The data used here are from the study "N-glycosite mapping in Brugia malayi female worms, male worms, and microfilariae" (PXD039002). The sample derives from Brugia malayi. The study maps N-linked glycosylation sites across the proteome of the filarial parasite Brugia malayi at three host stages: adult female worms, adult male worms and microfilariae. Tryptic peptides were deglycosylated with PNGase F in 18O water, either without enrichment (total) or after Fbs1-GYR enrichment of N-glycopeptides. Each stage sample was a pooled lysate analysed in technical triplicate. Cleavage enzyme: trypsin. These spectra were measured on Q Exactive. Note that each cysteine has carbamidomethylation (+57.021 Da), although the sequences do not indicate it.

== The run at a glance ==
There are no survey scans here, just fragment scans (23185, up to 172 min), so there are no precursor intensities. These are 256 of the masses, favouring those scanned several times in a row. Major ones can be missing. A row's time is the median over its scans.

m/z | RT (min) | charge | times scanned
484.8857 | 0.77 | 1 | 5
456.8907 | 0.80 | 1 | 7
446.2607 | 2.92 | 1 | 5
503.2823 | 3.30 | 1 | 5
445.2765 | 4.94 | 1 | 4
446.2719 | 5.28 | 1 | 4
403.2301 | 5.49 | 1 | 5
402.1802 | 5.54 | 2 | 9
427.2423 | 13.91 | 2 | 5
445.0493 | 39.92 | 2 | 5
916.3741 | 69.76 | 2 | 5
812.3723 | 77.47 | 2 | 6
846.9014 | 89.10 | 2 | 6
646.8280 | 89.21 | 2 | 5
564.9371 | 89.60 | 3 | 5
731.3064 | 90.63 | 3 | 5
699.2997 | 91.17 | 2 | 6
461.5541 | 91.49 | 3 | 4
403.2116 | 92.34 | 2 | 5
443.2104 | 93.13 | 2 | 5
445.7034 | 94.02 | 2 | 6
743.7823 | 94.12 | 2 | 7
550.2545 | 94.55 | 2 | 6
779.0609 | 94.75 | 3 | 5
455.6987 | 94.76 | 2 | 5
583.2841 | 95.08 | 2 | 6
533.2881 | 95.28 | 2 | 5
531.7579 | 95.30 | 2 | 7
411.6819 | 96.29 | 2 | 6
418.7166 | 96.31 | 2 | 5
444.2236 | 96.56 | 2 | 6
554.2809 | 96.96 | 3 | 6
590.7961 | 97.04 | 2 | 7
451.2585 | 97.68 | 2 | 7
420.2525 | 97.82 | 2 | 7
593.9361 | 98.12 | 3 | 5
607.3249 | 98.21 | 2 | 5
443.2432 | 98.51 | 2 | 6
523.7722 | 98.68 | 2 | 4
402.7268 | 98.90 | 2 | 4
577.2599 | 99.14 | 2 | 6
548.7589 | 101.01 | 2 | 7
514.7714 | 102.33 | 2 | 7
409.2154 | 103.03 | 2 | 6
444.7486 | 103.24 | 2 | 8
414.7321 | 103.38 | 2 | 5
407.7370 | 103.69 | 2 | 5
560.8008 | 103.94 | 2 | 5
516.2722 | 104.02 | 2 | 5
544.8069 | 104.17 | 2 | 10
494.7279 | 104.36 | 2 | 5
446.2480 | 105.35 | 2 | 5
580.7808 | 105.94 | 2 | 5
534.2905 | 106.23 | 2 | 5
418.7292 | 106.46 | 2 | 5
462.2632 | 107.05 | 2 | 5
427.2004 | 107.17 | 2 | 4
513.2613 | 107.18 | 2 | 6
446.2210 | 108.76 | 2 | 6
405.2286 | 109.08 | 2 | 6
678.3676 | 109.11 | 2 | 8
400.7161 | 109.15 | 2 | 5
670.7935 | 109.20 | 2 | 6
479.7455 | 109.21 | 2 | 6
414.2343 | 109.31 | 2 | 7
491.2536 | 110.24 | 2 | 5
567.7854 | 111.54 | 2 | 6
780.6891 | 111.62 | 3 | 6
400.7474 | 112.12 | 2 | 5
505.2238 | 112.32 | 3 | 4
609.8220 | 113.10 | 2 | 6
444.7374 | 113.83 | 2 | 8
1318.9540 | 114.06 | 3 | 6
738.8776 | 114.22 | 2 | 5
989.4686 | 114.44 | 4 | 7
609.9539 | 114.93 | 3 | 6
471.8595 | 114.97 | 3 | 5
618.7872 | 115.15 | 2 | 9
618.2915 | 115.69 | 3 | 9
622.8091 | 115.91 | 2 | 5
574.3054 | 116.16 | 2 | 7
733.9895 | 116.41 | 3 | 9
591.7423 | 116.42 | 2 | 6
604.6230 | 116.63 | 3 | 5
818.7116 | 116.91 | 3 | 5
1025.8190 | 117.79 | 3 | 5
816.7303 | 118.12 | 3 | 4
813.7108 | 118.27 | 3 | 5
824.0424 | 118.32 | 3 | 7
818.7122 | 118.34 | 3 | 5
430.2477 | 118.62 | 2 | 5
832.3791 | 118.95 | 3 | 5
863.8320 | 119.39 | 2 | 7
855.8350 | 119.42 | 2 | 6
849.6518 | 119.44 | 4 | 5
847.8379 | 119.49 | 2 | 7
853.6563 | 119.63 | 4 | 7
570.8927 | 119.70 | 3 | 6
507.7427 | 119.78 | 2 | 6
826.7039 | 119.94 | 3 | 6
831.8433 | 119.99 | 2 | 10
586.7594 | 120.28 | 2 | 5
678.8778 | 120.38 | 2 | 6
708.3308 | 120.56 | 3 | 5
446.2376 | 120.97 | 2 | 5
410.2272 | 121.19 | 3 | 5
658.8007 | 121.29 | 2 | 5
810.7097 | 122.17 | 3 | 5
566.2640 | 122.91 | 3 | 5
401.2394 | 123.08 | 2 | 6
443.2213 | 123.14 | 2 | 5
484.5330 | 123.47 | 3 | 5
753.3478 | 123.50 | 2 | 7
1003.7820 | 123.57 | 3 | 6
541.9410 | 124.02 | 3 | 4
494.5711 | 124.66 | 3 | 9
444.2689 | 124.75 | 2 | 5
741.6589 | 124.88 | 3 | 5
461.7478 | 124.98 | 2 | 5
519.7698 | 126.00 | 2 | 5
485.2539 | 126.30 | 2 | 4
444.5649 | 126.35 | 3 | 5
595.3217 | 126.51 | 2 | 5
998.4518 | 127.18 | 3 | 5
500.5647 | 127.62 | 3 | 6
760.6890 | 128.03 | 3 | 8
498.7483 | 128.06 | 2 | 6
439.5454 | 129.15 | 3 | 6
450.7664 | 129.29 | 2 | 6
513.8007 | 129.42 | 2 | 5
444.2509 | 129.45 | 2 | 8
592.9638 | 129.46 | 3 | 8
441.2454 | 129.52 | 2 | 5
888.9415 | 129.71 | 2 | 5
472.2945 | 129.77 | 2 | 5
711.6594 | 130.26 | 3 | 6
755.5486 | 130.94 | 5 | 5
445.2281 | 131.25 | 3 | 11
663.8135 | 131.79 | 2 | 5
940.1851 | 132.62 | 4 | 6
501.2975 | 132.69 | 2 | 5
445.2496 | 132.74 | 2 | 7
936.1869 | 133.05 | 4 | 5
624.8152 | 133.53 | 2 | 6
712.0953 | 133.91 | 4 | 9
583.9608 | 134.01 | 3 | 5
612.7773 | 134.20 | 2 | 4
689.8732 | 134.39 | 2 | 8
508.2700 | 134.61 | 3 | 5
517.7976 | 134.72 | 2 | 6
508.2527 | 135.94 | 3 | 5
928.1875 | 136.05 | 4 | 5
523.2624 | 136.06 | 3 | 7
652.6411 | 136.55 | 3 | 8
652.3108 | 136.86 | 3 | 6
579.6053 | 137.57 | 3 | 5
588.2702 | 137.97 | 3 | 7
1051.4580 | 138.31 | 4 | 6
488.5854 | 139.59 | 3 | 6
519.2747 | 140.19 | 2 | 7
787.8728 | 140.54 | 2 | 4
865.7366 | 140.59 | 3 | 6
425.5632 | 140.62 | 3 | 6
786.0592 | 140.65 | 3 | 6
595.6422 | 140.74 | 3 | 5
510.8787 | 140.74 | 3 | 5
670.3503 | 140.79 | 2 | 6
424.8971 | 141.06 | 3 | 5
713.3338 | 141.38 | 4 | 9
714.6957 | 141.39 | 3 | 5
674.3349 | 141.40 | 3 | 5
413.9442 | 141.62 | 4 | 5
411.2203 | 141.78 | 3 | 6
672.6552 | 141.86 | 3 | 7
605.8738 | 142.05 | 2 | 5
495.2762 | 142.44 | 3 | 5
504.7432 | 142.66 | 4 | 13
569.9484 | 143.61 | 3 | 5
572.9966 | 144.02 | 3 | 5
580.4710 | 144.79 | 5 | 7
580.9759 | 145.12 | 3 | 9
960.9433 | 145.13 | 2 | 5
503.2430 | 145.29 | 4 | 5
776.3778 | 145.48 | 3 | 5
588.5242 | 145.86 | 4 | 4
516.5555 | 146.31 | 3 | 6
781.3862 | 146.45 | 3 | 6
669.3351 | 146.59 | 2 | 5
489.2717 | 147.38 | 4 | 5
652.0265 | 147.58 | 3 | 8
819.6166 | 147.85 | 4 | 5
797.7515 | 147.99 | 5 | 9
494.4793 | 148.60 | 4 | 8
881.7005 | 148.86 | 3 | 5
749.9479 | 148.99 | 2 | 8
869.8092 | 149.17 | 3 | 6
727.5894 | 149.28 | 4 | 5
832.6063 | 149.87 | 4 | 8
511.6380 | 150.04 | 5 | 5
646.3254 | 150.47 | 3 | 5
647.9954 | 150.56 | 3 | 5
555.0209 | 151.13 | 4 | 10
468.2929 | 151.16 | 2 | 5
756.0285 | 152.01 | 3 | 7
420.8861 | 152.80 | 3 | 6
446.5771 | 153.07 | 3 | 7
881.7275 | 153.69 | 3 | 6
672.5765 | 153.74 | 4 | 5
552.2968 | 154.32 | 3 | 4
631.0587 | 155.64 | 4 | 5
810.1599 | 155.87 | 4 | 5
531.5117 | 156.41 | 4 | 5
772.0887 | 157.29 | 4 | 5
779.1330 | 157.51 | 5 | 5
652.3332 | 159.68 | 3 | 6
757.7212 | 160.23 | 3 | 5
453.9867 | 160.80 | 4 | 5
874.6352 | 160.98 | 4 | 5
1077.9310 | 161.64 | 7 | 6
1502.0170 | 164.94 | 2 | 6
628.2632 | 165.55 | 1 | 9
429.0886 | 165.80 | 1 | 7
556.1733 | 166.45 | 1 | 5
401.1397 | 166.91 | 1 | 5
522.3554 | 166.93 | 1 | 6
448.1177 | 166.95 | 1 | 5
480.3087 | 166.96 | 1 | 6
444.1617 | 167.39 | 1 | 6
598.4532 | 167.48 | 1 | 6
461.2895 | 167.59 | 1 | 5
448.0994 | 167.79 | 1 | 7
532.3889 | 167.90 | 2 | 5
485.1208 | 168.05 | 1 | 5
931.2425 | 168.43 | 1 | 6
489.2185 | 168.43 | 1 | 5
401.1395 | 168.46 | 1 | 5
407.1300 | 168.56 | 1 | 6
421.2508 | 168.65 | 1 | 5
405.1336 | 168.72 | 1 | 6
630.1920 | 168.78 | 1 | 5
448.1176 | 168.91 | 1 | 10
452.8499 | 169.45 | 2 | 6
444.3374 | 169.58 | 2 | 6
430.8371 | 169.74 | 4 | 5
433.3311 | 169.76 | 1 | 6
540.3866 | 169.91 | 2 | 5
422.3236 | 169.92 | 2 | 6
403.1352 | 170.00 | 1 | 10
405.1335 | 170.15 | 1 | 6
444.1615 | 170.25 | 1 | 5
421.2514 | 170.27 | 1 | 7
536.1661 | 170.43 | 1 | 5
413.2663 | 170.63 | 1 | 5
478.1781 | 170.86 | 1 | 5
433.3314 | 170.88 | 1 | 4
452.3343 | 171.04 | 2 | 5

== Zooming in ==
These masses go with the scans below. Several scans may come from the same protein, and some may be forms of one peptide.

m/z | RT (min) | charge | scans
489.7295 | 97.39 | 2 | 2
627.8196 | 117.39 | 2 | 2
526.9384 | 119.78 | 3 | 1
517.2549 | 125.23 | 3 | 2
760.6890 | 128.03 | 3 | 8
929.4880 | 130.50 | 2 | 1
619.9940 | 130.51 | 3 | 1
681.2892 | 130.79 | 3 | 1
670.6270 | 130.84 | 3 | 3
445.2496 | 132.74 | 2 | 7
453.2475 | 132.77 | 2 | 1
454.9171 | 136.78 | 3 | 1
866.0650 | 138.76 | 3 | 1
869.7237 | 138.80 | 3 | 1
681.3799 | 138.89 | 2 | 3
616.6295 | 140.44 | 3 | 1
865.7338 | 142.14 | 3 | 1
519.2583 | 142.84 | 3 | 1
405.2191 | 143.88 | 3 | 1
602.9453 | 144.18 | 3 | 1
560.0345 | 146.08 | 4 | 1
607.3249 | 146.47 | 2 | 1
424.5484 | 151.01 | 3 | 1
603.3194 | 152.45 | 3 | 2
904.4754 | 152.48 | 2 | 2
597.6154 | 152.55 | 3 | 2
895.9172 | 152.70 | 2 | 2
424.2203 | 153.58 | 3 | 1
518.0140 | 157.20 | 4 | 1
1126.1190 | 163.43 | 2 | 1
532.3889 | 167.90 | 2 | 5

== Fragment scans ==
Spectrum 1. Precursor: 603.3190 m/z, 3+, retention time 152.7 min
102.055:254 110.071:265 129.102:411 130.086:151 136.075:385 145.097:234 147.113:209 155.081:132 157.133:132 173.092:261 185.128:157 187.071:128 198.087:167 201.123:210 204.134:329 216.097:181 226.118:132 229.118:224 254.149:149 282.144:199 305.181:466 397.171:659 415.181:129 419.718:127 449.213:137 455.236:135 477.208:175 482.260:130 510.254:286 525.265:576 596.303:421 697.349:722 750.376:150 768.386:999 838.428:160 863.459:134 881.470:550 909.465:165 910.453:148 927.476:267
What it could be:
- EGLDLLNTAIATAGYTGK (confidence 99%)
From: Enolase (Bma-enol-1.2, A0A4E9FFQ5)
Assigned peaks:
mz,ion
768.386,y8
697.349,y7
397.171,b4-H2O
525.265,y5
881.470,y9
305.181,y3
596.303,y6
129.102,y1-H2O
136.075,immonium Y
204.134,y2
510.254,b5-H2O
927.476,b9
173.092,int TA
102.055,a1
145.097,int TA-CO
229.118,int LD
201.123,int LD-CO
147.113,y1
282.144,b3-H2O
216.097,int NT
198.087,int NT-H2O
909.465,b9-H2O
838.428,b8-H2O
185.128,int AI
130.086,y1-NH3
750.376,y8-H2O
910.453,b9-NH3
863.459,y9-H2O
155.081,int TA-H2O
157.133,int AI-CO
415.181,b4
187.071,b2

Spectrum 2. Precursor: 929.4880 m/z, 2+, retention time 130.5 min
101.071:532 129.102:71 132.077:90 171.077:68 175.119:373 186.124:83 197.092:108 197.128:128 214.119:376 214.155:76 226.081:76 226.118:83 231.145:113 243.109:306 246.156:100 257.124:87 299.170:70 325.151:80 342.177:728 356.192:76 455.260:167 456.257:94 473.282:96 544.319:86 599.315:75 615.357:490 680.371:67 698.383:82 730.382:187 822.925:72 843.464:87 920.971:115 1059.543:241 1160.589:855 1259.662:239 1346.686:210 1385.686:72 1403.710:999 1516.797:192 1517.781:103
What it could be:
- VNQIGSVTESIDAANLAR (confidence 99%)
From: Enolase (Bma-enol-1.2, A0A4E9FFQ5)
Assigned peaks:
mz,ion
1403.710,y14
1160.589,y11
342.177,b3
101.071,immonium Q
615.357,y6
214.119,b2
175.119,y1
243.109,int NQ
1059.543,y10
1259.662,y12
1346.686,y13
1516.797,y15
730.382,y7
455.260,b4
920.971,parent-NH3(2+)
197.092,b2-NH3
246.156,y2
473.282,y4
456.257,y4-NH3
843.464,y8
257.124,int AAN
544.319,y5
186.124,a2
698.383,b7
325.151,b3-NH3
356.192,int NQI
599.315,b6
1385.686,b14
822.925,y16(2+)
299.170,int QIG
680.371,b7-H2O

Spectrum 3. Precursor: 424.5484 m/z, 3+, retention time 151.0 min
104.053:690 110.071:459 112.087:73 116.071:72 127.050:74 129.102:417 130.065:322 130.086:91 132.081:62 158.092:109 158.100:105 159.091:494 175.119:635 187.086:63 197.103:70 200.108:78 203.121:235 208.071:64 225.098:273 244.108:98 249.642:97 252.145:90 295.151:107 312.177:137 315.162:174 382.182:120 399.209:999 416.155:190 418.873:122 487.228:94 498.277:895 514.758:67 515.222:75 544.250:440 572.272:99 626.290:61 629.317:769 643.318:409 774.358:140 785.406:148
What it could be:
- KN(deam)GWGVMVSHR (confidence 99%)
From: Enolase (Bma-enol-1.2, A0A4E9FFQ5)
Assigned peaks:
mz,ion
399.209,y3
498.277,y4
629.317,y5
104.053,immonium M
175.119,y1
159.091,immonium W
110.071,immonium H
544.250,b5
643.318,b6
225.098,int SH
416.155,int N(deam)GWG
315.162,y5(2+)
785.406,y7
774.358,b7
312.177,y2
418.873,parent-NH3(3+)
382.182,y3-NH3
158.092,y1-NH3
295.151,y2-NH3
572.272,y10(2+)
244.108,int GW
249.642,y4(2+)
487.228,b4
200.108,y3(2+)
112.087,immonium R-NH3
197.103,int SH-CO
514.758,y9(2+)
626.290,b6-NH3

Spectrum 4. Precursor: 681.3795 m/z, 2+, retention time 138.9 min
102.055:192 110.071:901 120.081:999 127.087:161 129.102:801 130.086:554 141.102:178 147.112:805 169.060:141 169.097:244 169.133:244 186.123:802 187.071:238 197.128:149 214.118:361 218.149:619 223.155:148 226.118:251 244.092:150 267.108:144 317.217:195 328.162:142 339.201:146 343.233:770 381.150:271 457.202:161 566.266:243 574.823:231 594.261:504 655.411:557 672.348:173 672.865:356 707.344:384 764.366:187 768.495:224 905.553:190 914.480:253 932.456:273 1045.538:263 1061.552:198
What it could be:
- NVNEHIGPALVAK (confidence 99%)
From: Enolase (Bma-enol-1.2, A0A4E9FFQ5)
Assigned peaks:
mz,ion
110.071,immonium H
147.112,y1
186.123,a2
129.102,y1-H2O
218.149,y2
655.411,y7
130.086,y1-NH3
594.261,b5
707.344,b6
214.118,b2
672.865,parent-NH3(2+)
932.456,b9
381.150,int NEH
1045.538,b10
226.118,int GPA
169.097,int PA
566.266,a5
574.823,y11(2+)
768.495,y8
317.217,y3
102.055,immonium E
905.553,y9
764.366,b7
141.102,int PA-CO
457.202,b4
244.092,int NE
339.201,int IGPA
267.108,int EH
328.162,b3

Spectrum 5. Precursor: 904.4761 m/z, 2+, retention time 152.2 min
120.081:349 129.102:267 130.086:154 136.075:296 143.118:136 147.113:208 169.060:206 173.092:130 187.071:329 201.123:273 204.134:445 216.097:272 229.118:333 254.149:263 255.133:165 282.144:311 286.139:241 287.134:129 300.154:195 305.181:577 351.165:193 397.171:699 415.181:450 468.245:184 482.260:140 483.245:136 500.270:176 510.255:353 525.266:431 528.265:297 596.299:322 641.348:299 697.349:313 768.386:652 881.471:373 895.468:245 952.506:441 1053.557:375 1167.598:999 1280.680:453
The same neutral mass as scan 1, at another charge and at about the same time. Recurring here: scan 1's y1, y2, y3, y5, y6, y7, y8 and y9.
What it could be:
- EGLDLLNTAIATAGYTGK (confidence 99%)
From: Enolase (Bma-enol-1.2, A0A4E9FFQ5)
Assigned peaks:
mz,ion
1167.598,y12
397.171,b4-H2O
768.386,y8
305.181,y3
1280.680,y13
415.181,b4
204.134,y2
952.506,y10
525.266,y5
1053.557,y11
881.471,y9
510.255,b5-H2O
229.118,int LD
187.071,b2
596.299,y6
697.349,y7
282.144,b3-H2O
641.348,b6
528.265,b5
136.075,immonium Y
201.123,int LD-CO
216.097,int NT
129.102,y1-H2O
895.468,parent-H2O(2+)
286.139,int GLD
147.113,y1
169.060,b2-H2O
300.154,b3
468.245,y4
500.270,a5
130.086,y1-NH3
173.092,int TA
287.134,int NTA

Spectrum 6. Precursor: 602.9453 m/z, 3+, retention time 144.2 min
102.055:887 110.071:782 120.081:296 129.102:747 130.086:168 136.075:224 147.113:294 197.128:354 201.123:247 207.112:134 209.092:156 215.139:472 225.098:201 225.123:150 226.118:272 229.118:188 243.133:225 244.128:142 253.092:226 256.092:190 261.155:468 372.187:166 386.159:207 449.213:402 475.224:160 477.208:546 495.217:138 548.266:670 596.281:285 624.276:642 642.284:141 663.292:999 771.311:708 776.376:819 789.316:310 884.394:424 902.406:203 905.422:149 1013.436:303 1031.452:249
What it could be:
- EIDHFM(ox)LELDGTENK (confidence 99%)
From: Enolase (Bma-enol-1.2, A0A4E9FFQ5)
Assigned peaks:
mz,ion
663.292,y6
102.055,a1
776.376,y7
110.071,immonium H
129.102,y1-H2O
771.311,b6-H2O
548.266,y5
624.276,b5-H2O
477.208,b4-H2O
215.139,a2
261.155,y2
884.394,b7-H2O
789.316,b6
1013.436,b8-H2O
120.081,immonium F
147.113,y1
1031.452,b8
201.123,int ID-CO
253.092,int DH
243.133,b2
386.159,b6-H2O(2+)
902.406,b7
225.098,int DH-CO
229.118,int ID
130.086,y1-NH3
372.187,y3-H2O
225.123,b2-H2O
905.422,y8
244.128,y2-NH3
642.284,b5
495.217,b4

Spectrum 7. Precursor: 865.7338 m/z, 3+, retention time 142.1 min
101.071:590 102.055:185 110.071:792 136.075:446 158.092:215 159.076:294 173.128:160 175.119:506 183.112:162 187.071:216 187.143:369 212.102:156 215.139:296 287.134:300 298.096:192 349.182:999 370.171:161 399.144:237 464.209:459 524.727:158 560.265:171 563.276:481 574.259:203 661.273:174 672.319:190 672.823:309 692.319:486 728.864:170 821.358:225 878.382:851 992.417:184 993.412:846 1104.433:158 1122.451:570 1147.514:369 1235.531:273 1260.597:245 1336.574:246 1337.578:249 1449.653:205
What it could be:
- TGQTVTCHYVLTLENGEEVDSSR (confidence 99%)
From: peptidylprolyl isomerase (Bm13740, A0A4E9FIY6)
Assigned peaks:
mz,ion
349.182,y3
878.382,y8
110.071,immonium H
101.071,immonium Q
175.119,y1
692.319,y6
563.276,y5
464.209,y4
136.075,immonium Y
187.143,int LT-CO
1147.514,b10
672.823,b12-H2O(2+) iso1
287.134,b3
215.139,int LT
159.076,b2
1260.597,b11
399.144,int TCH
821.358,y7
187.071,int GE
158.092,y1-NH3
574.259,b10(2+)
298.096,int CH
672.319,b12-H2O(2+)
102.055,immonium E
992.417,y9
728.864,b13-H2O(2+)
370.171,b4-H2O
524.727,b9(2+)
1104.433,y10-NH3

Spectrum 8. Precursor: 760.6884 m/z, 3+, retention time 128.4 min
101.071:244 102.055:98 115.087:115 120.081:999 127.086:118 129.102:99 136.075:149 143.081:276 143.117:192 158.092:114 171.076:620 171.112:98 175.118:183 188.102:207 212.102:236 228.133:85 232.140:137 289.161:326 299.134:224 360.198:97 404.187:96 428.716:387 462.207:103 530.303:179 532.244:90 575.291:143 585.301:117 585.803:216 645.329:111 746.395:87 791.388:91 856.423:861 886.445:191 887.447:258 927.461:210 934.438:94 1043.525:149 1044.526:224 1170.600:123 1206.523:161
What it could be:
- YGLDATAVGDEGGFAPNIQDNR (confidence 90%)
From: Enolase (Bma-enol-1.2, A0A4E9FFQ5)
Assigned peaks:
mz,ion
120.081,immonium F
856.423,y7
428.716,y7(2+)
289.161,y2
101.071,immonium Q
212.102,int PN
927.461,y8
143.117,int GL-CO
175.118,y1
1206.523,b13
136.075,immonium Y
158.092,y1-NH3
645.329,y5
171.112,int GL
102.055,immonium E
404.187,y3
791.388,b8
532.244,y4
228.133,int NI

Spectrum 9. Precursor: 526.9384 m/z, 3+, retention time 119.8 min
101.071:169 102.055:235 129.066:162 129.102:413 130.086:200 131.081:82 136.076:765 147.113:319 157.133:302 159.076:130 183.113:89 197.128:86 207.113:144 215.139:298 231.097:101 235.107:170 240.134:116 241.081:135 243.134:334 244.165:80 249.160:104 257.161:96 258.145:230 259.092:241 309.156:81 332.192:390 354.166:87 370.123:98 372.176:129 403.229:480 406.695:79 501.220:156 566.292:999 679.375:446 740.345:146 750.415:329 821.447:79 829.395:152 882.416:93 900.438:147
What it could be:
- IEEELGSAAIYAGQK (confidence 99%)
From: Enolase (Bma-enol-1.2, A0A4E9FFQ5)
Assigned peaks:
mz,ion
566.292,y5
136.076,immonium Y
403.229,y4
679.375,y6
129.102,y1-H2O
332.192,y3
243.134,b2
750.415,y7
147.113,y1
215.139,a2
259.092,int EE
102.055,immonium E
258.145,y2-NH3
130.086,y1-NH3
235.107,int YA
101.071,immonium Q
129.066,int AG
501.220,b4
829.395,b8
900.438,b9
740.345,b7-H2O
207.113,int YA-CO
241.081,int EE-H2O
159.076,int SA
372.176,b3
231.097,int EE-CO
257.161,y2-H2O
882.416,b9-H2O
354.166,b3-H2O
131.081,int SA-CO
821.447,y8

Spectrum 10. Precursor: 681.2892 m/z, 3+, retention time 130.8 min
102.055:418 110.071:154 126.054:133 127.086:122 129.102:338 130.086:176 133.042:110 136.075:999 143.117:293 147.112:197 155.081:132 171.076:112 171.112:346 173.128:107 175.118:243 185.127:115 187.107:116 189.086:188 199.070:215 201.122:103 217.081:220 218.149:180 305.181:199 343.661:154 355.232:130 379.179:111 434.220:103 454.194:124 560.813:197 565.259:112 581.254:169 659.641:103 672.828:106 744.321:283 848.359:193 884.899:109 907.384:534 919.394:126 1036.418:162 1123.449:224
What it could be:
- VAIAM(ox)DCAASEYYM(ox)ESAK (confidence 99%)
From: Enolase (Bma-enol-1.2, A0A4E9FFQ5)
Assigned peaks:
mz,ion
136.075,immonium Y
907.384,y7
102.055,immonium E
171.112,b2
129.102,y1-H2O
143.117,a2
744.321,y6
1123.449,y9
217.081,int SE
199.070,int SE-H2O
305.181,y3
147.112,y1
848.359,b8
189.086,int SE-CO
218.149,y2
130.086,y1-NH3
581.254,y5
1036.418,y8
355.232,b4
919.394,b9
454.194,y7(2+)
185.127,int AI
133.042,immonium C(cam)
201.122,y2-NH3
434.220,y4

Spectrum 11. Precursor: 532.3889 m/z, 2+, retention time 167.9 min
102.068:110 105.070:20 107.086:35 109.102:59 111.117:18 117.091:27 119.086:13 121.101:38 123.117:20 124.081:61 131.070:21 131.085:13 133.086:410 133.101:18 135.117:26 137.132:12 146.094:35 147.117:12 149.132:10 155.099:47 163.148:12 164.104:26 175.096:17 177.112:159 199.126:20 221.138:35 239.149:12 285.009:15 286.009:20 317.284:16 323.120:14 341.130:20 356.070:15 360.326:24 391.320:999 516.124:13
What it could be: no reliable match

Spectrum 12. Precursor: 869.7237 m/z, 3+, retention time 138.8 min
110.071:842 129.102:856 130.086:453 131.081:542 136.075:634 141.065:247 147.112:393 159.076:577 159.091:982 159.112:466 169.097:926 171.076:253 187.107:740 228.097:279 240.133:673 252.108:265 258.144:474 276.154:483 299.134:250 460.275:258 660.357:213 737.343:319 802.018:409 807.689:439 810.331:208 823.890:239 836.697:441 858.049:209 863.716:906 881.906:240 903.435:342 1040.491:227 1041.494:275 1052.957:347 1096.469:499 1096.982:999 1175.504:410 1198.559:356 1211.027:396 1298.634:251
What it could be:
- VSAGTSDNNDYWVSAHNEAEALEK (confidence 99%)
From: Valine--tRNA ligase (Bma-glp-4, A0A4E9EZG4)
Assigned peaks:
mz,ion
159.091,immonium W
169.097,b2-H2O
863.716,parent-H2O(3+)
129.102,y1-H2O
110.071,immonium H
187.107,b2
240.133,b3-H2O
136.075,immonium Y
159.076,int SA
131.081,int SA-CO
1096.469,y19(2+)
276.154,y2
258.144,b3
159.112,a2
130.086,y1-NH3
836.697,y23(3+)
807.689,y22(3+)
1175.504,y21(2+)
1211.027,y22(2+)
147.112,y1
1198.559,y11
1052.957,y18(2+)
903.435,y8
1041.494,y9 iso1
252.108,int HN
460.275,y4
141.065,int SA-H2O
823.890,y14(2+)
1040.491,y9
660.357,y6

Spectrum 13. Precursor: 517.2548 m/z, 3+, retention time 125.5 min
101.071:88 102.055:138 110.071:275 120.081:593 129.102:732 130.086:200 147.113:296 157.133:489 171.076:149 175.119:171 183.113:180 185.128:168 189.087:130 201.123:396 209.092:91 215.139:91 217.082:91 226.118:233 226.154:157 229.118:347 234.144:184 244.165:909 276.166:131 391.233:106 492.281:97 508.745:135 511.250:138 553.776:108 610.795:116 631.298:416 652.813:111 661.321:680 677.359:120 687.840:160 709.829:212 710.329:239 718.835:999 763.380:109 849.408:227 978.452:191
What it could be:
- IDTNKEGDGQTFPK (confidence 99%)
From: peptidylprolyl isomerase (Bm13740, A0A4E9FIY6)
Assigned peaks:
mz,ion
718.835,y13(2+)
244.165,y2
129.102,y1-H2O
661.321,y12(2+)
120.081,immonium F
201.123,a2
229.118,b2
147.113,y1
710.329,y13-H2O(2+) iso1
849.408,y8
709.829,y13-H2O(2+)
130.086,y1-NH3
978.452,y9
226.154,y2-H2O
511.250,parent-H2O(3+)
102.055,immonium E
189.087,int DT-CO
677.359,y6
610.795,y11(2+)
652.813,y12-NH3(2+)
553.776,y10(2+)
391.233,y3
492.281,y4
217.082,int DT
101.071,immonium Q

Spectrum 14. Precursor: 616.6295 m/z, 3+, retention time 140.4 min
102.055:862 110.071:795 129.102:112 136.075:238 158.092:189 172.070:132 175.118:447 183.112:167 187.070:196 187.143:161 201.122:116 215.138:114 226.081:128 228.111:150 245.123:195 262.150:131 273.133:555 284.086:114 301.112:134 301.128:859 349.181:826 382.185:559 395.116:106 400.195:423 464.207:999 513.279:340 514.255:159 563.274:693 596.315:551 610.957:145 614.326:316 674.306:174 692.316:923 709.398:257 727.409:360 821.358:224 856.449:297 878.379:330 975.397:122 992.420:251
Relative to scan 7, the neutral mass is about 747.31 Da lighter. The peaks in common include scan 7's y1, y3, y4, y5, y6, y7, y8 and y9. Shifted by that mass: scan 7's b10 to 400.195 (b3 here), b11 to 513.279 (b4 here).
What it could be:
- HYVLTLENGEEVDSSR (confidence 99%)
From: peptidylprolyl isomerase (Bm13740, A0A4E9FIY6)
Assigned peaks:
mz,ion
464.207,y4
692.316,y6
102.055,immonium E
301.128,b2
349.181,y3
110.071,immonium H
563.274,y5
382.185,b3-H2O
273.133,a2
596.315,b5-H2O
175.118,y1
400.195,b3
727.409,b6
513.279,b4
878.379,y8
614.326,b5
856.449,b7
709.398,b6-H2O
992.420,y9
136.075,immonium Y
821.358,y7
187.070,int GE
245.123,y2-NH3
158.092,y1-NH3
674.306,y6-H2O
187.143,int LT-CO
610.957,parent-NH3(3+)
301.112,int ENG
172.070,int NG
262.150,y2
975.397,y9-NH3
215.138,int LT

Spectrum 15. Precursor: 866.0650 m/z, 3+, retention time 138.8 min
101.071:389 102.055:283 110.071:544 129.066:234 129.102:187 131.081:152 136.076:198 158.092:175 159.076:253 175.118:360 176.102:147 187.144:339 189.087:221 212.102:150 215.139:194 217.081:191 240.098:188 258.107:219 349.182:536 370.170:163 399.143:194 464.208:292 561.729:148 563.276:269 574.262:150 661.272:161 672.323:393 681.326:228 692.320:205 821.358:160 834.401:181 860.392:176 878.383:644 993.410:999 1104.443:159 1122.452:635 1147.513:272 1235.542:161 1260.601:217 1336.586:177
Compared with scan 7, the neutral mass is about 0.99 Da heavier. Shared peaks include that scan's b11, y1, y3, y4, y5, y6, y7 and y8. Shifted by that mass: that scan's y9 to 993.410.
What it could be:
- TGQTVTCHYVLTLEN(deam)GEEVDSSR (confidence 99%)
From: peptidylprolyl isomerase (Bm13740, A0A4E9FIY6)
Assigned peaks:
mz,ion
993.410,y9
878.383,y8
1122.452,y10
110.071,immonium H
349.182,y3
672.323,b12-H2O(2+)
101.071,immonium Q
175.118,y1
187.144,int LT-CO
464.208,y4
102.055,immonium E
1147.513,b10
563.276,y5
159.076,b2
681.326,b12(2+)
1260.601,b11
692.320,y6
136.076,immonium Y
399.143,int TCH
215.139,int LT
1336.586,y12
860.392,parent-NH3(3+)
158.092,y1-NH3
370.170,b4-H2O
1235.542,y11
821.358,y7
1104.443,y10-H2O
131.081,a2
574.262,b10(2+)
561.729,y10(2+)

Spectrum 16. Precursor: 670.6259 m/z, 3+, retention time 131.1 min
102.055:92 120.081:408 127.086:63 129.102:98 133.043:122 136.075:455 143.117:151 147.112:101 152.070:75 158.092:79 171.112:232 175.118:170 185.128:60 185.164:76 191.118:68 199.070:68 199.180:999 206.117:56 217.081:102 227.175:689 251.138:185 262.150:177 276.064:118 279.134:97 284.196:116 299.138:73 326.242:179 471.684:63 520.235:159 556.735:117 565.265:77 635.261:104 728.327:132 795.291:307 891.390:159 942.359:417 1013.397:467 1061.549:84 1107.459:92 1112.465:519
What it could be:
- VAIAMDCAASEYYMESAK (confidence 90%)
From: Enolase (Bma-enol-1.2, A0A4E9FFQ5)
Assigned peaks:
mz,ion
136.075,immonium Y
171.112,b2
891.390,y7
143.117,a2
728.327,y6
133.043,immonium C(cam)
284.196,b3
147.112,y1
129.102,y1-H2O
102.055,immonium E
1107.459,y9
565.265,y5
Probable co-eluting peptide: LIVAFCDEESR, charge 2, m/z 669.82; its peaks: y1 175.118, b2 227.175, y2 262.150, b3 326.242, y4 520.235, y5 635.261, y6 795.291, y7 942.359, y8 1013.397, y9 1112.465

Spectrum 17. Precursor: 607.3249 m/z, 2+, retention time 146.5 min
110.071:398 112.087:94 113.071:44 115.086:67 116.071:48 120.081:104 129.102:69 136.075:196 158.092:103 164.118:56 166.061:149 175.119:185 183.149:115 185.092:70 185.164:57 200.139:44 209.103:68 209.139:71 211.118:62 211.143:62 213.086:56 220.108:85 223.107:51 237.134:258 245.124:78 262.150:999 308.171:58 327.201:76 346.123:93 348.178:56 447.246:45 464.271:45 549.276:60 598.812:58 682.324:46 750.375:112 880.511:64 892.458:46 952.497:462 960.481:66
What it could be:
- VHARPIYDSR (confidence 99%)
From: Enolase (Bma-enol-1.2, A0A4E9FFQ5)
Assigned peaks:
mz,ion
262.150,y2
952.497,b8
110.071,immonium H
237.134,b2
136.075,immonium Y
175.119,y1
183.149,int PI-CO
750.375,y6
158.092,y1-NH3
112.087,immonium R-NH3
245.124,y2-NH3
209.139,a2
209.103,int HA
960.481,y8-NH3
211.143,int PI
549.276,y9-NH3(2+)
308.171,b3
598.812,parent-NH3(2+)
447.246,b4-NH3
464.271,b4

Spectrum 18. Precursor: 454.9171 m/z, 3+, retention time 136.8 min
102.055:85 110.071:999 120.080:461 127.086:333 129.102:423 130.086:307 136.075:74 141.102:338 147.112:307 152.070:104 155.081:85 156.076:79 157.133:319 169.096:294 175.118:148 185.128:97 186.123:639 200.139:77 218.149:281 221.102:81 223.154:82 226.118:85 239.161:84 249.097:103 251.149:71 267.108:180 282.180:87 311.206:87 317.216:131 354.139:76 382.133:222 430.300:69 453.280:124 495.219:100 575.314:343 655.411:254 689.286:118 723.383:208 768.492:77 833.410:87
Compared with scan 4, the neutral mass is about 0.99 Da heavier. The peaks in common include scan 4's y1, y2, y3, y7 and y8. Moved by the same mass, divided by the ion's charge: scan 4's y11(2+) to 575.314.
What it could be:
- NVN(deam)EHIGPALVAK (confidence 90%)
- N(deam)VNEHIGPALVAK (confidence 5%)
Positional isomers that this scan does not fully resolve.
From: Enolase (Bma-enol-1.2, A0A4E9FFQ5)
Assigned peaks, assuming the first:
mz,ion
110.071,immonium H
186.123,a2
129.102,y1-H2O
575.314,y11(2+)
141.102,int PA-CO
127.086,int GP-CO
157.133,int AL-CO
130.086,y1-NH3
147.112,y1
169.096,int PA
218.149,y2
655.411,y7
382.133,int N(deam)EH
267.108,int EH
317.216,y3
453.280,y9(2+)
249.097,int EH-H2O
495.219,int N(deam)EHI
185.128,int AL
282.180,int PAL
155.081,int GP
226.118,int GPA
102.055,immonium E
223.154,int HI-CO
768.492,y8
200.139,y2-H2O
251.149,int HI
430.300,y4

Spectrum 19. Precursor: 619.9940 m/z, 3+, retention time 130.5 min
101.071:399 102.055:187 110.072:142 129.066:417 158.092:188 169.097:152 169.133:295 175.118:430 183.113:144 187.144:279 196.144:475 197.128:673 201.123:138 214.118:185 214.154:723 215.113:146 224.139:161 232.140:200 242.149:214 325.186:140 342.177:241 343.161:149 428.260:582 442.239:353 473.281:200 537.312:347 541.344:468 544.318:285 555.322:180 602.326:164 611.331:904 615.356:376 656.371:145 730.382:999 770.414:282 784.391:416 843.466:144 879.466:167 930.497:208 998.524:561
Same neutral mass as scan 2, in a different charge state and at about the same time. The peaks in common include that scan's b2, b3, y1, y4, y5, y6, y7 and y8.
What it could be:
- VNQIGSVTESIDAANLAR (confidence 99%)
From: Enolase (Bma-enol-1.2, A0A4E9FFQ5)
Assigned peaks:
mz,ion
730.382,y7
175.118,y1
101.071,immonium Q
615.356,y6
544.318,y5
342.177,b3
930.497,y9
473.281,y4
158.092,y1-NH3
102.055,immonium E
214.118,b2
843.466,y8

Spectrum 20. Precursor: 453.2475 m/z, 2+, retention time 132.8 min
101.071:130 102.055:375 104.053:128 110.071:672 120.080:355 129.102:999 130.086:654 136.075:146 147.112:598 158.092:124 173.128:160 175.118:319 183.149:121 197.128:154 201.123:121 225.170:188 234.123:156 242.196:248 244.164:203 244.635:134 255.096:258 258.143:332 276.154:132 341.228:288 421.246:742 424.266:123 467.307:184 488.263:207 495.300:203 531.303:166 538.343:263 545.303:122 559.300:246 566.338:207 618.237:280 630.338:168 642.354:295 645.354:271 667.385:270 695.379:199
What it could be:
- RIAM(ox)AAEK (confidence 99%)
From: Enolase (Bma-enol-1.2, A0A4E9FFQ5)
Assigned peaks:
mz,ion
129.102,y1-H2O
421.246,parent-CH4SO(2+)
130.086,y1-NH3
147.112,y1
102.055,immonium E
258.143,y2-H2O
341.228,b3
242.196,a2
559.300,b5
488.263,b4
566.338,b6-CH4SO
495.300,b5-CH4SO
695.379,b7-CH4SO
630.338,b6
531.303,a5
244.635,b4(2+)
276.154,y2
104.053,immonium M
424.266,b4-CH4SO

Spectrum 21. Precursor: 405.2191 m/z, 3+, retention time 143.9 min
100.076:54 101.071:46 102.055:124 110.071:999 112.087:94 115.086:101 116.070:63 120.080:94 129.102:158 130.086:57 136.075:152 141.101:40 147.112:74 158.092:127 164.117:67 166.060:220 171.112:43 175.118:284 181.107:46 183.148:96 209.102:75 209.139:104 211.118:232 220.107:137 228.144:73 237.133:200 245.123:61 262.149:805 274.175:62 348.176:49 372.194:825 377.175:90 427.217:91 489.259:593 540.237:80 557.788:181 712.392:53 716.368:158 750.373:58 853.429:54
The same neutral mass as scan 17, at another charge, but 3 min earlier. The peaks in common include that scan's b2, y1, y2 and y6.
What it could be:
- VHARPIYDSR (confidence 99%)
From: Enolase (Bma-enol-1.2, A0A4E9FFQ5)
Assigned peaks:
mz,ion
110.071,immonium H
372.194,y9(3+)
262.149,y2
489.259,y8(2+)
175.118,y1
237.133,b2
557.788,y9(2+)
136.075,immonium Y
158.092,y1-NH3
209.139,a2
112.087,immonium R-NH3
377.175,y3
540.237,y4
209.102,int HA
228.144,int AR
245.123,y2-NH3
750.373,y6
181.107,int HA-CO

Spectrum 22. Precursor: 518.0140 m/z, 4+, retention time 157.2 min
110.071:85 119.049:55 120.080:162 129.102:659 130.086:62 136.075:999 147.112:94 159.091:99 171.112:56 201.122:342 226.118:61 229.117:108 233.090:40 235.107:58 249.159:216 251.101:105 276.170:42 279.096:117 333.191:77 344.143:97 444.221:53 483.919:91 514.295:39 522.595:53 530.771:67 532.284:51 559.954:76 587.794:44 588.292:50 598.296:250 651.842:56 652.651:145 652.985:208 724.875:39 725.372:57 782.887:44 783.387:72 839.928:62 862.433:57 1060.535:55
What it could be:
- LYDLDFKNPTSDKAQWK (confidence 99%)
From: Enolase (Bma-enol-1.2, A0A4E9FFQ5)
Assigned peaks:
mz,ion
136.075,immonium Y
129.102,y1-H2O
201.122,int DL-CO
598.296,y15(3+)
249.159,a2
652.985,y16(3+) iso1
120.080,immonium F
652.651,y16(3+)
279.096,int YD
229.117,int DL
251.101,int YD-CO
159.091,immonium W
344.143,int DLD
147.112,y1
483.919,y12(3+)
333.191,y2
559.954,y14(3+)
783.387,y13(2+) iso1
530.771,y9(2+)
130.086,y1-NH3
725.372,y12(2+)
862.433,y7
651.842,y11(2+)
1060.535,y9
444.221,y3-NH3
532.284,y4
588.292,y10(2+) iso1
587.794,y10(2+)
782.887,y13(2+)
276.170,int FK

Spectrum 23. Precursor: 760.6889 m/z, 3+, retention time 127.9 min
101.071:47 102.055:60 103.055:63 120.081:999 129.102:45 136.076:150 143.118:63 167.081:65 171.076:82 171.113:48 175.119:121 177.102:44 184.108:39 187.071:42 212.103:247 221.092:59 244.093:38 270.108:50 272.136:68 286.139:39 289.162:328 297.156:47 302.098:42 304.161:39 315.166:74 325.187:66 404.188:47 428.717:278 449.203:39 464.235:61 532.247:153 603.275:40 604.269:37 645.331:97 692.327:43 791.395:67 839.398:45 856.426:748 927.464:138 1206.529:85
Same precursor as scan 8 and at about the same time. The peaks in common include that scan's y1, y2, y3, y4, y5, y7, y7(2+) and y8.
What it could be:
- YGLDATAVGDEGGFAPNIQDNR (confidence 99%)
From: Enolase (Bma-enol-1.2, A0A4E9FFQ5)
Assigned peaks:
mz,ion
120.081,immonium F
856.426,y7
289.162,y2
428.717,y7(2+)
212.103,int PN
532.247,y4
136.076,immonium Y
927.464,y8
175.119,y1
645.331,y5
1206.529,b13
272.136,y2-NH3
791.395,b8
325.187,int PNI
143.118,int GL-CO
464.235,y8(2+)
102.055,immonium E
221.092,b2
171.113,int GL
404.188,y3
101.071,immonium Q
839.398,y7-NH3
692.327,b7
187.071,int DA
302.098,int GDE
603.275,b6-H2O
449.203,b4
286.139,int GLD
184.108,int PN-CO
244.093,int QD

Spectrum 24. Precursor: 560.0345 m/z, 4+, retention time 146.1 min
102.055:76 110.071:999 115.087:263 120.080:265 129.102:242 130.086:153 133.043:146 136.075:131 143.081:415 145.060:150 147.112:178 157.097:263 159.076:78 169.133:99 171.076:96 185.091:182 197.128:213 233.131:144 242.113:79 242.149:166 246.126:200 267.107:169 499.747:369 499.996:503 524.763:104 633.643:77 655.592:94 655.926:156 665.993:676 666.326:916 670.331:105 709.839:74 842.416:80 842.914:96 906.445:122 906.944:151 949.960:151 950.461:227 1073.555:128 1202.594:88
What it could be:
- AAVPSGASTGVHEALELRDNDK (confidence 90%)
From: Enolase (Bma-enol-1.2, A0A4E9FFQ5)
Assigned peaks:
mz,ion
110.071,immonium H
666.326,y19(3+) iso1
665.993,y19(3+)
499.996,y19(4+) iso1
143.081,b2
499.747,y19(4+)
115.087,a2
157.097,int GV
129.102,y1-H2O
950.461,y18(2+) iso1
197.128,int VP
185.091,int PS
147.112,y1
267.107,int HE
242.149,b3
130.086,y1-NH3
906.944,y17(2+) iso1
949.960,y18(2+)
145.060,int SG
1073.555,y9
906.445,y17(2+)
670.331,y11(2+)
169.133,int VP-CO
842.914,y15(2+) iso1
1202.594,y10
842.416,y15(2+)
242.113,int PSG
159.076,int AS
633.643,y18(3+)
102.055,immonium E

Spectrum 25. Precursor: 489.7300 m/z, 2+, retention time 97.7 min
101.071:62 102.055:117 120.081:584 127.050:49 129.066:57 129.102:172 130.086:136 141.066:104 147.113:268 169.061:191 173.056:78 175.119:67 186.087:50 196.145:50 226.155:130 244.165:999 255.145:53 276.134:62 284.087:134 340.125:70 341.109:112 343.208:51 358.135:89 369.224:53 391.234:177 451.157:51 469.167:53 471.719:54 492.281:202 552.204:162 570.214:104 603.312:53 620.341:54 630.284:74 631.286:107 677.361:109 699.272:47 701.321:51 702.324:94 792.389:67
Against scan 13, the neutral mass is about 571.30 Da lighter. The peaks in common include that scan's y1, y2, y3, y4 and y6.
What it could be:
- EGDGQTFPK (confidence 99%)
From: peptidylprolyl isomerase (Bm13740, A0A4E9FIY6)
Assigned peaks:
mz,ion
244.165,y2
120.081,immonium F
147.113,y1
492.281,y4
169.061,b2-H2O
391.234,y3
129.102,y1-H2O
130.086,y1-NH3
284.087,b3-H2O
226.155,y2-H2O
102.055,a1
341.109,b4-H2O
677.361,y6
570.214,b6-H2O
358.135,int GDGQ
173.056,int GD
792.389,y7
101.071,immonium Q
620.341,y5
603.312,y5-NH3
469.167,b5-H2O
186.087,int GQ

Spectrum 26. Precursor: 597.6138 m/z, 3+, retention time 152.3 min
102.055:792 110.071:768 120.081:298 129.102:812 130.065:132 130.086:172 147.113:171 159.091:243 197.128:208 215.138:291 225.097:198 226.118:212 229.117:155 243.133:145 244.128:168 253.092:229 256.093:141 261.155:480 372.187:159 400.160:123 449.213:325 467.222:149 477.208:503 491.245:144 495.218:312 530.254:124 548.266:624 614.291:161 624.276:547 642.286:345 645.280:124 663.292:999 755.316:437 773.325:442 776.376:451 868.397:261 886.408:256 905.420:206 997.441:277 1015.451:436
Relative to scan 6, this peptide measures about 15.99 Da lighter. Recurring here: that scan's b4, b5, y1, y2, y5, y6, y7 and y8. Shifted by that mass: that scan's b6 to 773.325, b7 to 886.408, b8 to 1015.451.
What it could be:
- EIDHFMLELDGTENK (confidence 99%)
From: Enolase (Bma-enol-1.2, A0A4E9FFQ5)
Assigned peaks:
mz,ion
663.292,y6
129.102,y1-H2O
102.055,a1
110.071,immonium H
548.266,y5
624.276,b5-H2O
477.208,b4-H2O
261.155,y2
776.376,y7
773.325,b6
755.316,b6-H2O
1015.451,b8
642.286,b5
495.218,b4
120.081,immonium F
215.138,a2
997.441,b8-H2O
868.397,b7-H2O
886.408,b7
253.092,int DH
905.420,y8
225.097,int DH-CO
130.086,y1-NH3
147.113,y1
244.128,y2-NH3
614.291,a5
372.187,y3-H2O
229.117,int ID
467.222,a4
243.133,b2
491.245,y4
645.280,y6-H2O
530.254,y5-H2O
400.160,int DHF

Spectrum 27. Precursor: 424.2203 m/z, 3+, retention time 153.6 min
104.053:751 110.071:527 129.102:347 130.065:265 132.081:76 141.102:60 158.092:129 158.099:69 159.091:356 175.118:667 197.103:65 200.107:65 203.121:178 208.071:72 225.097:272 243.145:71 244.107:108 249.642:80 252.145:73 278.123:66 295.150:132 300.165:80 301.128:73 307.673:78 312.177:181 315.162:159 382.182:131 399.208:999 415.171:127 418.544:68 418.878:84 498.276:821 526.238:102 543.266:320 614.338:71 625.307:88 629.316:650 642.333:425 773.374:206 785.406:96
Against scan 3, the neutral mass is about 0.98 Da lighter. Recurring here: that scan's y2, y3, y3(2+), y4, y4(2+), y5, y5(2+) and y7. Shifted by that mass: scan 3's b5 to 543.266, b6 to 642.333, b7 to 773.374.
What it could be:
- KNGWGVMVSHR (confidence 99%)
From: Enolase (Bma-enol-1.2, A0A4E9FFQ5)
Assigned peaks:
mz,ion
399.208,y3
498.276,y4
104.053,immonium M
175.118,y1
629.316,y5
110.071,immonium H
642.333,b6
159.091,immonium W
543.266,b5
225.097,int SH
773.374,b7
312.177,y2
315.162,y5(2+)
295.150,y2-NH3
382.182,y3-NH3
158.092,y1-NH3
415.171,int NGWG
244.107,int GW
526.238,b5-NH3
785.406,y7
625.307,b6-NH3
418.878,parent-NH3(3+) iso1
249.642,y4(2+)
300.165,b3
301.128,int GWG
614.338,a6
243.145,b2
418.544,parent-NH3(3+)
197.103,int SH-CO
200.107,y3(2+)

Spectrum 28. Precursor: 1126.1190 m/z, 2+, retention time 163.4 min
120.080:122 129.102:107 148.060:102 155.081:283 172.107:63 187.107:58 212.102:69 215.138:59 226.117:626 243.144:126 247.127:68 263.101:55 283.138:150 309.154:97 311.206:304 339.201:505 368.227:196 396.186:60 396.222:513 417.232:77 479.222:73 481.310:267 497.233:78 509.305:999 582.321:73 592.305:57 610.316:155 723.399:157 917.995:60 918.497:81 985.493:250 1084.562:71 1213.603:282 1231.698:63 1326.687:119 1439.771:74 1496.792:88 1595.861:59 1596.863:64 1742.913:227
What it could be:
- GIPGAIPPNSTLIFDVELLGVE (confidence 90%)
From: peptidylprolyl isomerase (Bm13740, A0A4E9FIY6)
Assigned peaks:
mz,ion
509.305,b6
226.117,int PGA
396.222,b5
339.201,int IPGA
481.310,a6
1742.913,y16
368.227,a5
610.316,int PPNSTL
120.080,immonium F
148.060,y1
309.154,int PPN
497.233,int PPNST
417.232,y4
247.127,y2
1231.698,b13
396.186,int PPNS

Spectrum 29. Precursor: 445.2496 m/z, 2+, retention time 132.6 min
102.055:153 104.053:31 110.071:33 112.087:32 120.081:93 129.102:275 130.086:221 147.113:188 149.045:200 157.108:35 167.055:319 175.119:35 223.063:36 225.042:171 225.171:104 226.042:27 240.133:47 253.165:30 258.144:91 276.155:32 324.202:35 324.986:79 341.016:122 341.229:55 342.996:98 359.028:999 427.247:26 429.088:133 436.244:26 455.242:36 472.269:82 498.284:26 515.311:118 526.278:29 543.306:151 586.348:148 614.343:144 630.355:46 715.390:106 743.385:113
Relative to scan 20, the neutral mass is about 16.00 Da lighter. The peaks in common include scan 20's b3, y1 and y2. Moved by the same mass: scan 20's b4 to 472.269, b5 to 543.306, b6 to 614.343.
What it could be:
- RIAMAAEK (confidence 99%)
From: Enolase (Bma-enol-1.2, A0A4E9FFQ5)
Assigned peaks:
mz,ion
129.102,y1-H2O
130.086,y1-NH3
147.113,y1
102.055,immonium E
543.306,b5
586.348,a6
614.343,b6
515.311,a5
743.385,b7
715.390,a7
258.144,y2-H2O
472.269,b4
341.229,b3
455.242,b4-NH3
324.202,b3-NH3
276.155,y2
112.087,immonium R-NH3
104.053,immonium M
253.165,b2-NH3
526.278,b5-NH3
436.244,parent-H2O(2+)

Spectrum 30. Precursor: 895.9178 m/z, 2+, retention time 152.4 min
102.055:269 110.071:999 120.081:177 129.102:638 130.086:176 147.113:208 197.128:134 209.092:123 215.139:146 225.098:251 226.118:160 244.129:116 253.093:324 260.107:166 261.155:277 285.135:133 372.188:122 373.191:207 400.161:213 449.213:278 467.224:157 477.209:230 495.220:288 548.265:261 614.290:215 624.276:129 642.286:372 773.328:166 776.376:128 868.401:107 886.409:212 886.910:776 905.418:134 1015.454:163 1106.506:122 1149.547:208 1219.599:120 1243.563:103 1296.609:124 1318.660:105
The same neutral mass as scan 26, at another charge and at about the same time. Shared peaks include that scan's b6, b7, b8, y1, y2, y5, y7 and y8.
What it could be:
- EIDHFMLELDGTENK (confidence 99%)
From: Enolase (Bma-enol-1.2, A0A4E9FFQ5)
Assigned peaks:
mz,ion
110.071,immonium H
886.910,parent-H2O(2+)
129.102,y1-H2O
642.286,b5
253.093,int DH
495.220,b4
261.155,y2
102.055,a1
548.265,y5
225.098,int DH-CO
477.209,b4-H2O
614.290,a5
400.161,int DHF
886.409,b7
147.113,y1
1149.547,y10
120.081,immonium F
130.086,y1-NH3
773.328,b6
1015.454,b8
467.224,a4
215.139,a2
905.418,y8
285.135,int HF
624.276,b5-H2O
776.376,y7
1296.609,y11
372.188,y3-H2O
244.129,y2-NH3
868.401,b7-H2O
1243.563,b10

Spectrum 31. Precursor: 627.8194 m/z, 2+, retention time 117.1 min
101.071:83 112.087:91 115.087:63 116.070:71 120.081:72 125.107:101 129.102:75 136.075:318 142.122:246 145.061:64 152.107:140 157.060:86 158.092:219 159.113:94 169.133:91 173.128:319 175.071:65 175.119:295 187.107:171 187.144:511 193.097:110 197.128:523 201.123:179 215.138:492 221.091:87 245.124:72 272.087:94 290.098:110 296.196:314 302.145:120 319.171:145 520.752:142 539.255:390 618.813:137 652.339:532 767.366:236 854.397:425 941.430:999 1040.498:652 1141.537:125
What it could be:
- LTVSSDLGYGSR (confidence 99%)
From: peptidylprolyl isomerase (Bm13740, A0A4E9FIY6)
Assigned peaks:
mz,ion
941.430,y9
1040.498,y10
652.339,y6
197.128,b2-H2O
187.144,a2
215.138,b2
854.397,y8
539.255,y5
173.128,int TV-CO
136.075,immonium Y
296.196,b3-H2O
175.119,y1
767.366,y7
158.092,y1-NH3
201.123,int TV
187.107,int VS
319.171,y3
520.752,y10(2+)
618.813,parent-H2O(2+)
1141.537,y11
302.145,y3-NH3
290.098,int SSD
193.097,int GY-CO
272.087,int SSD-H2O
159.113,int VS-CO
112.087,immonium R-NH3
221.091,int GY
157.060,int SS-H2O
245.124,y2-NH3
175.071,int SS
145.061,int GS

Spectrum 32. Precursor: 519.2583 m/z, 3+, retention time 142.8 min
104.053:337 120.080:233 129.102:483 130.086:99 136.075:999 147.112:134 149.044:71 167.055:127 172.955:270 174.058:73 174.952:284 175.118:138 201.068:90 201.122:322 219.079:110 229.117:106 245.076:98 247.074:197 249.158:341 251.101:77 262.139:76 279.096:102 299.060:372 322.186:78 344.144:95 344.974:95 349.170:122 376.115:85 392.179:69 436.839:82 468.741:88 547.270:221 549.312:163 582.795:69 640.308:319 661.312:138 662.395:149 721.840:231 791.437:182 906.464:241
Against scan 22, this peptide measures about 513.27 Da lighter. Recurring here: that scan's y1. Shifted by that mass, divided by the ion's charge: that scan's y9 to 547.270 (y5 here), y12(2+) to 468.741 (y8(2+) here).
What it could be:
- LYDLDFKNPTSDK (confidence 99%)
From: Enolase (Bma-enol-1.2, A0A4E9FFQ5)
Assigned peaks:
mz,ion
136.075,immonium Y
129.102,y1-H2O
249.158,a2
201.122,int DL-CO
640.308,y11(2+)
120.080,immonium F
721.840,y12(2+)
547.270,y5
661.312,y6
147.112,y1
349.170,y3
229.117,int DL
279.096,int YD
130.086,y1-NH3
344.144,int DLD
468.741,y8(2+)
251.101,int YD-CO
262.139,y2
392.179,b3
582.795,y10(2+)
Probable co-eluting peptide: MDELNLFR, charge 2, m/z 519.26; its peaks: y1 175.118, b2 247.074, y2 322.186, b3 376.115, y4 549.312, y5 662.395, y6 791.437, y7 906.464

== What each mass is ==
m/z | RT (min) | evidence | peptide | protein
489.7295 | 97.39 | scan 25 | EGDGQTFPK | peptidylprolyl isomerase (A0A4E9FIY6)
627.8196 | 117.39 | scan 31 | LTVSSDLGYGSR | peptidylprolyl isomerase (A0A4E9FIY6)
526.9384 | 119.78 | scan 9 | IEEELGSAAIYAGQK | Bma-enol-1.2
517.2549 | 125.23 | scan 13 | IDTNKEGDGQTFPK | peptidylprolyl isomerase (A0A4E9FIY6)
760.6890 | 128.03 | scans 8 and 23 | YGLDATAVGDEGGFAPNIQDNR | Bma-enol-1.2
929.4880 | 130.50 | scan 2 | VNQIGSVTESIDAANLAR | Bma-enol-1.2
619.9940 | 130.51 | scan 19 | VNQIGSVTESIDAANLAR | Bma-enol-1.2
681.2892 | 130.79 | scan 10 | VAIAM(ox)DCAASEYYM(ox)ESAK | Bma-enol-1.2
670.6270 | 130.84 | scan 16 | VAIAMDCAASEYYMESAK | Bma-enol-1.2
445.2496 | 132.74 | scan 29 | RIAMAAEK | Bma-enol-1.2
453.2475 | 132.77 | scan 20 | RIAM(ox)AAEK | Bma-enol-1.2
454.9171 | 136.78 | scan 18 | NVN(deam)EHIGPALVAK (site uncertain) | Bma-enol-1.2
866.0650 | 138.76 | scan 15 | TGQTVTCHYVLTLEN(deam)GEEVDSSR | peptidylprolyl isomerase (A0A4E9FIY6)
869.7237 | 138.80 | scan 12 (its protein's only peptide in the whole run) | VSAGTSDNNDYWVSAHNEAEALEK | Bma-glp-4 (rests on one peptide)
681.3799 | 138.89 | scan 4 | NVNEHIGPALVAK | Bma-enol-1.2
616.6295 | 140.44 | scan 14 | HYVLTLENGEEVDSSR | peptidylprolyl isomerase (A0A4E9FIY6)
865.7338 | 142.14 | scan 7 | TGQTVTCHYVLTLENGEEVDSSR | peptidylprolyl isomerase (A0A4E9FIY6)
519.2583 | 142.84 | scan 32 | LYDLDFKNPTSDK | Bma-enol-1.2
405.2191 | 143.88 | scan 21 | VHARPIYDSR | Bma-enol-1.2
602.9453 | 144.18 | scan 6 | EIDHFM(ox)LELDGTENK | Bma-enol-1.2
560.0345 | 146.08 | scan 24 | AAVPSGASTGVHEALELRDNDK | Bma-enol-1.2
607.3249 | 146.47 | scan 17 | VHARPIYDSR | Bma-enol-1.2
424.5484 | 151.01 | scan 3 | KN(deam)GWGVMVSHR | Bma-enol-1.2
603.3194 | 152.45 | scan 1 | EGLDLLNTAIATAGYTGK | Bma-enol-1.2
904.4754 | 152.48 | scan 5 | EGLDLLNTAIATAGYTGK | Bma-enol-1.2
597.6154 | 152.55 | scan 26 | EIDHFMLELDGTENK | Bma-enol-1.2
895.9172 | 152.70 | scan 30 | EIDHFMLELDGTENK | Bma-enol-1.2
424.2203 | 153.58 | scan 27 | KNGWGVMVSHR | Bma-enol-1.2
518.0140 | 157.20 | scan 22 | LYDLDFKNPTSDKAQWK | Bma-enol-1.2
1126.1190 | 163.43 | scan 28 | GIPGAIPPNSTLIFDVELLGVE | peptidylprolyl isomerase (A0A4E9FIY6)
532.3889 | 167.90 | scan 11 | probably an ethoxylated polymer, one of a series 44.026 Da apart in neutral mass | -

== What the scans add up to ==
- Scans 1, 2, 3, 4, 5, 6, 8, 9, 10, 16, 17, 18, 19, 20, 21, 22, 23, 24, 26, 27, 29, 30 and 32: 13 peptides of Enolase (Bma-enol-1.2, A0A4E9FFQ5). These scans cover residues 6-15, 33-54, 68-80, 89-103, 200-274, 330-337, 347-375 and 416-430 of its 436 residues.
- Scans 7, 13, 14, 15, 25, 28 and 31: 6 peptides of peptidylprolyl isomerase (Bm13740, A0A4E9FIY6). These scans cover residues 27-63 and 97-130 of its 130 residues.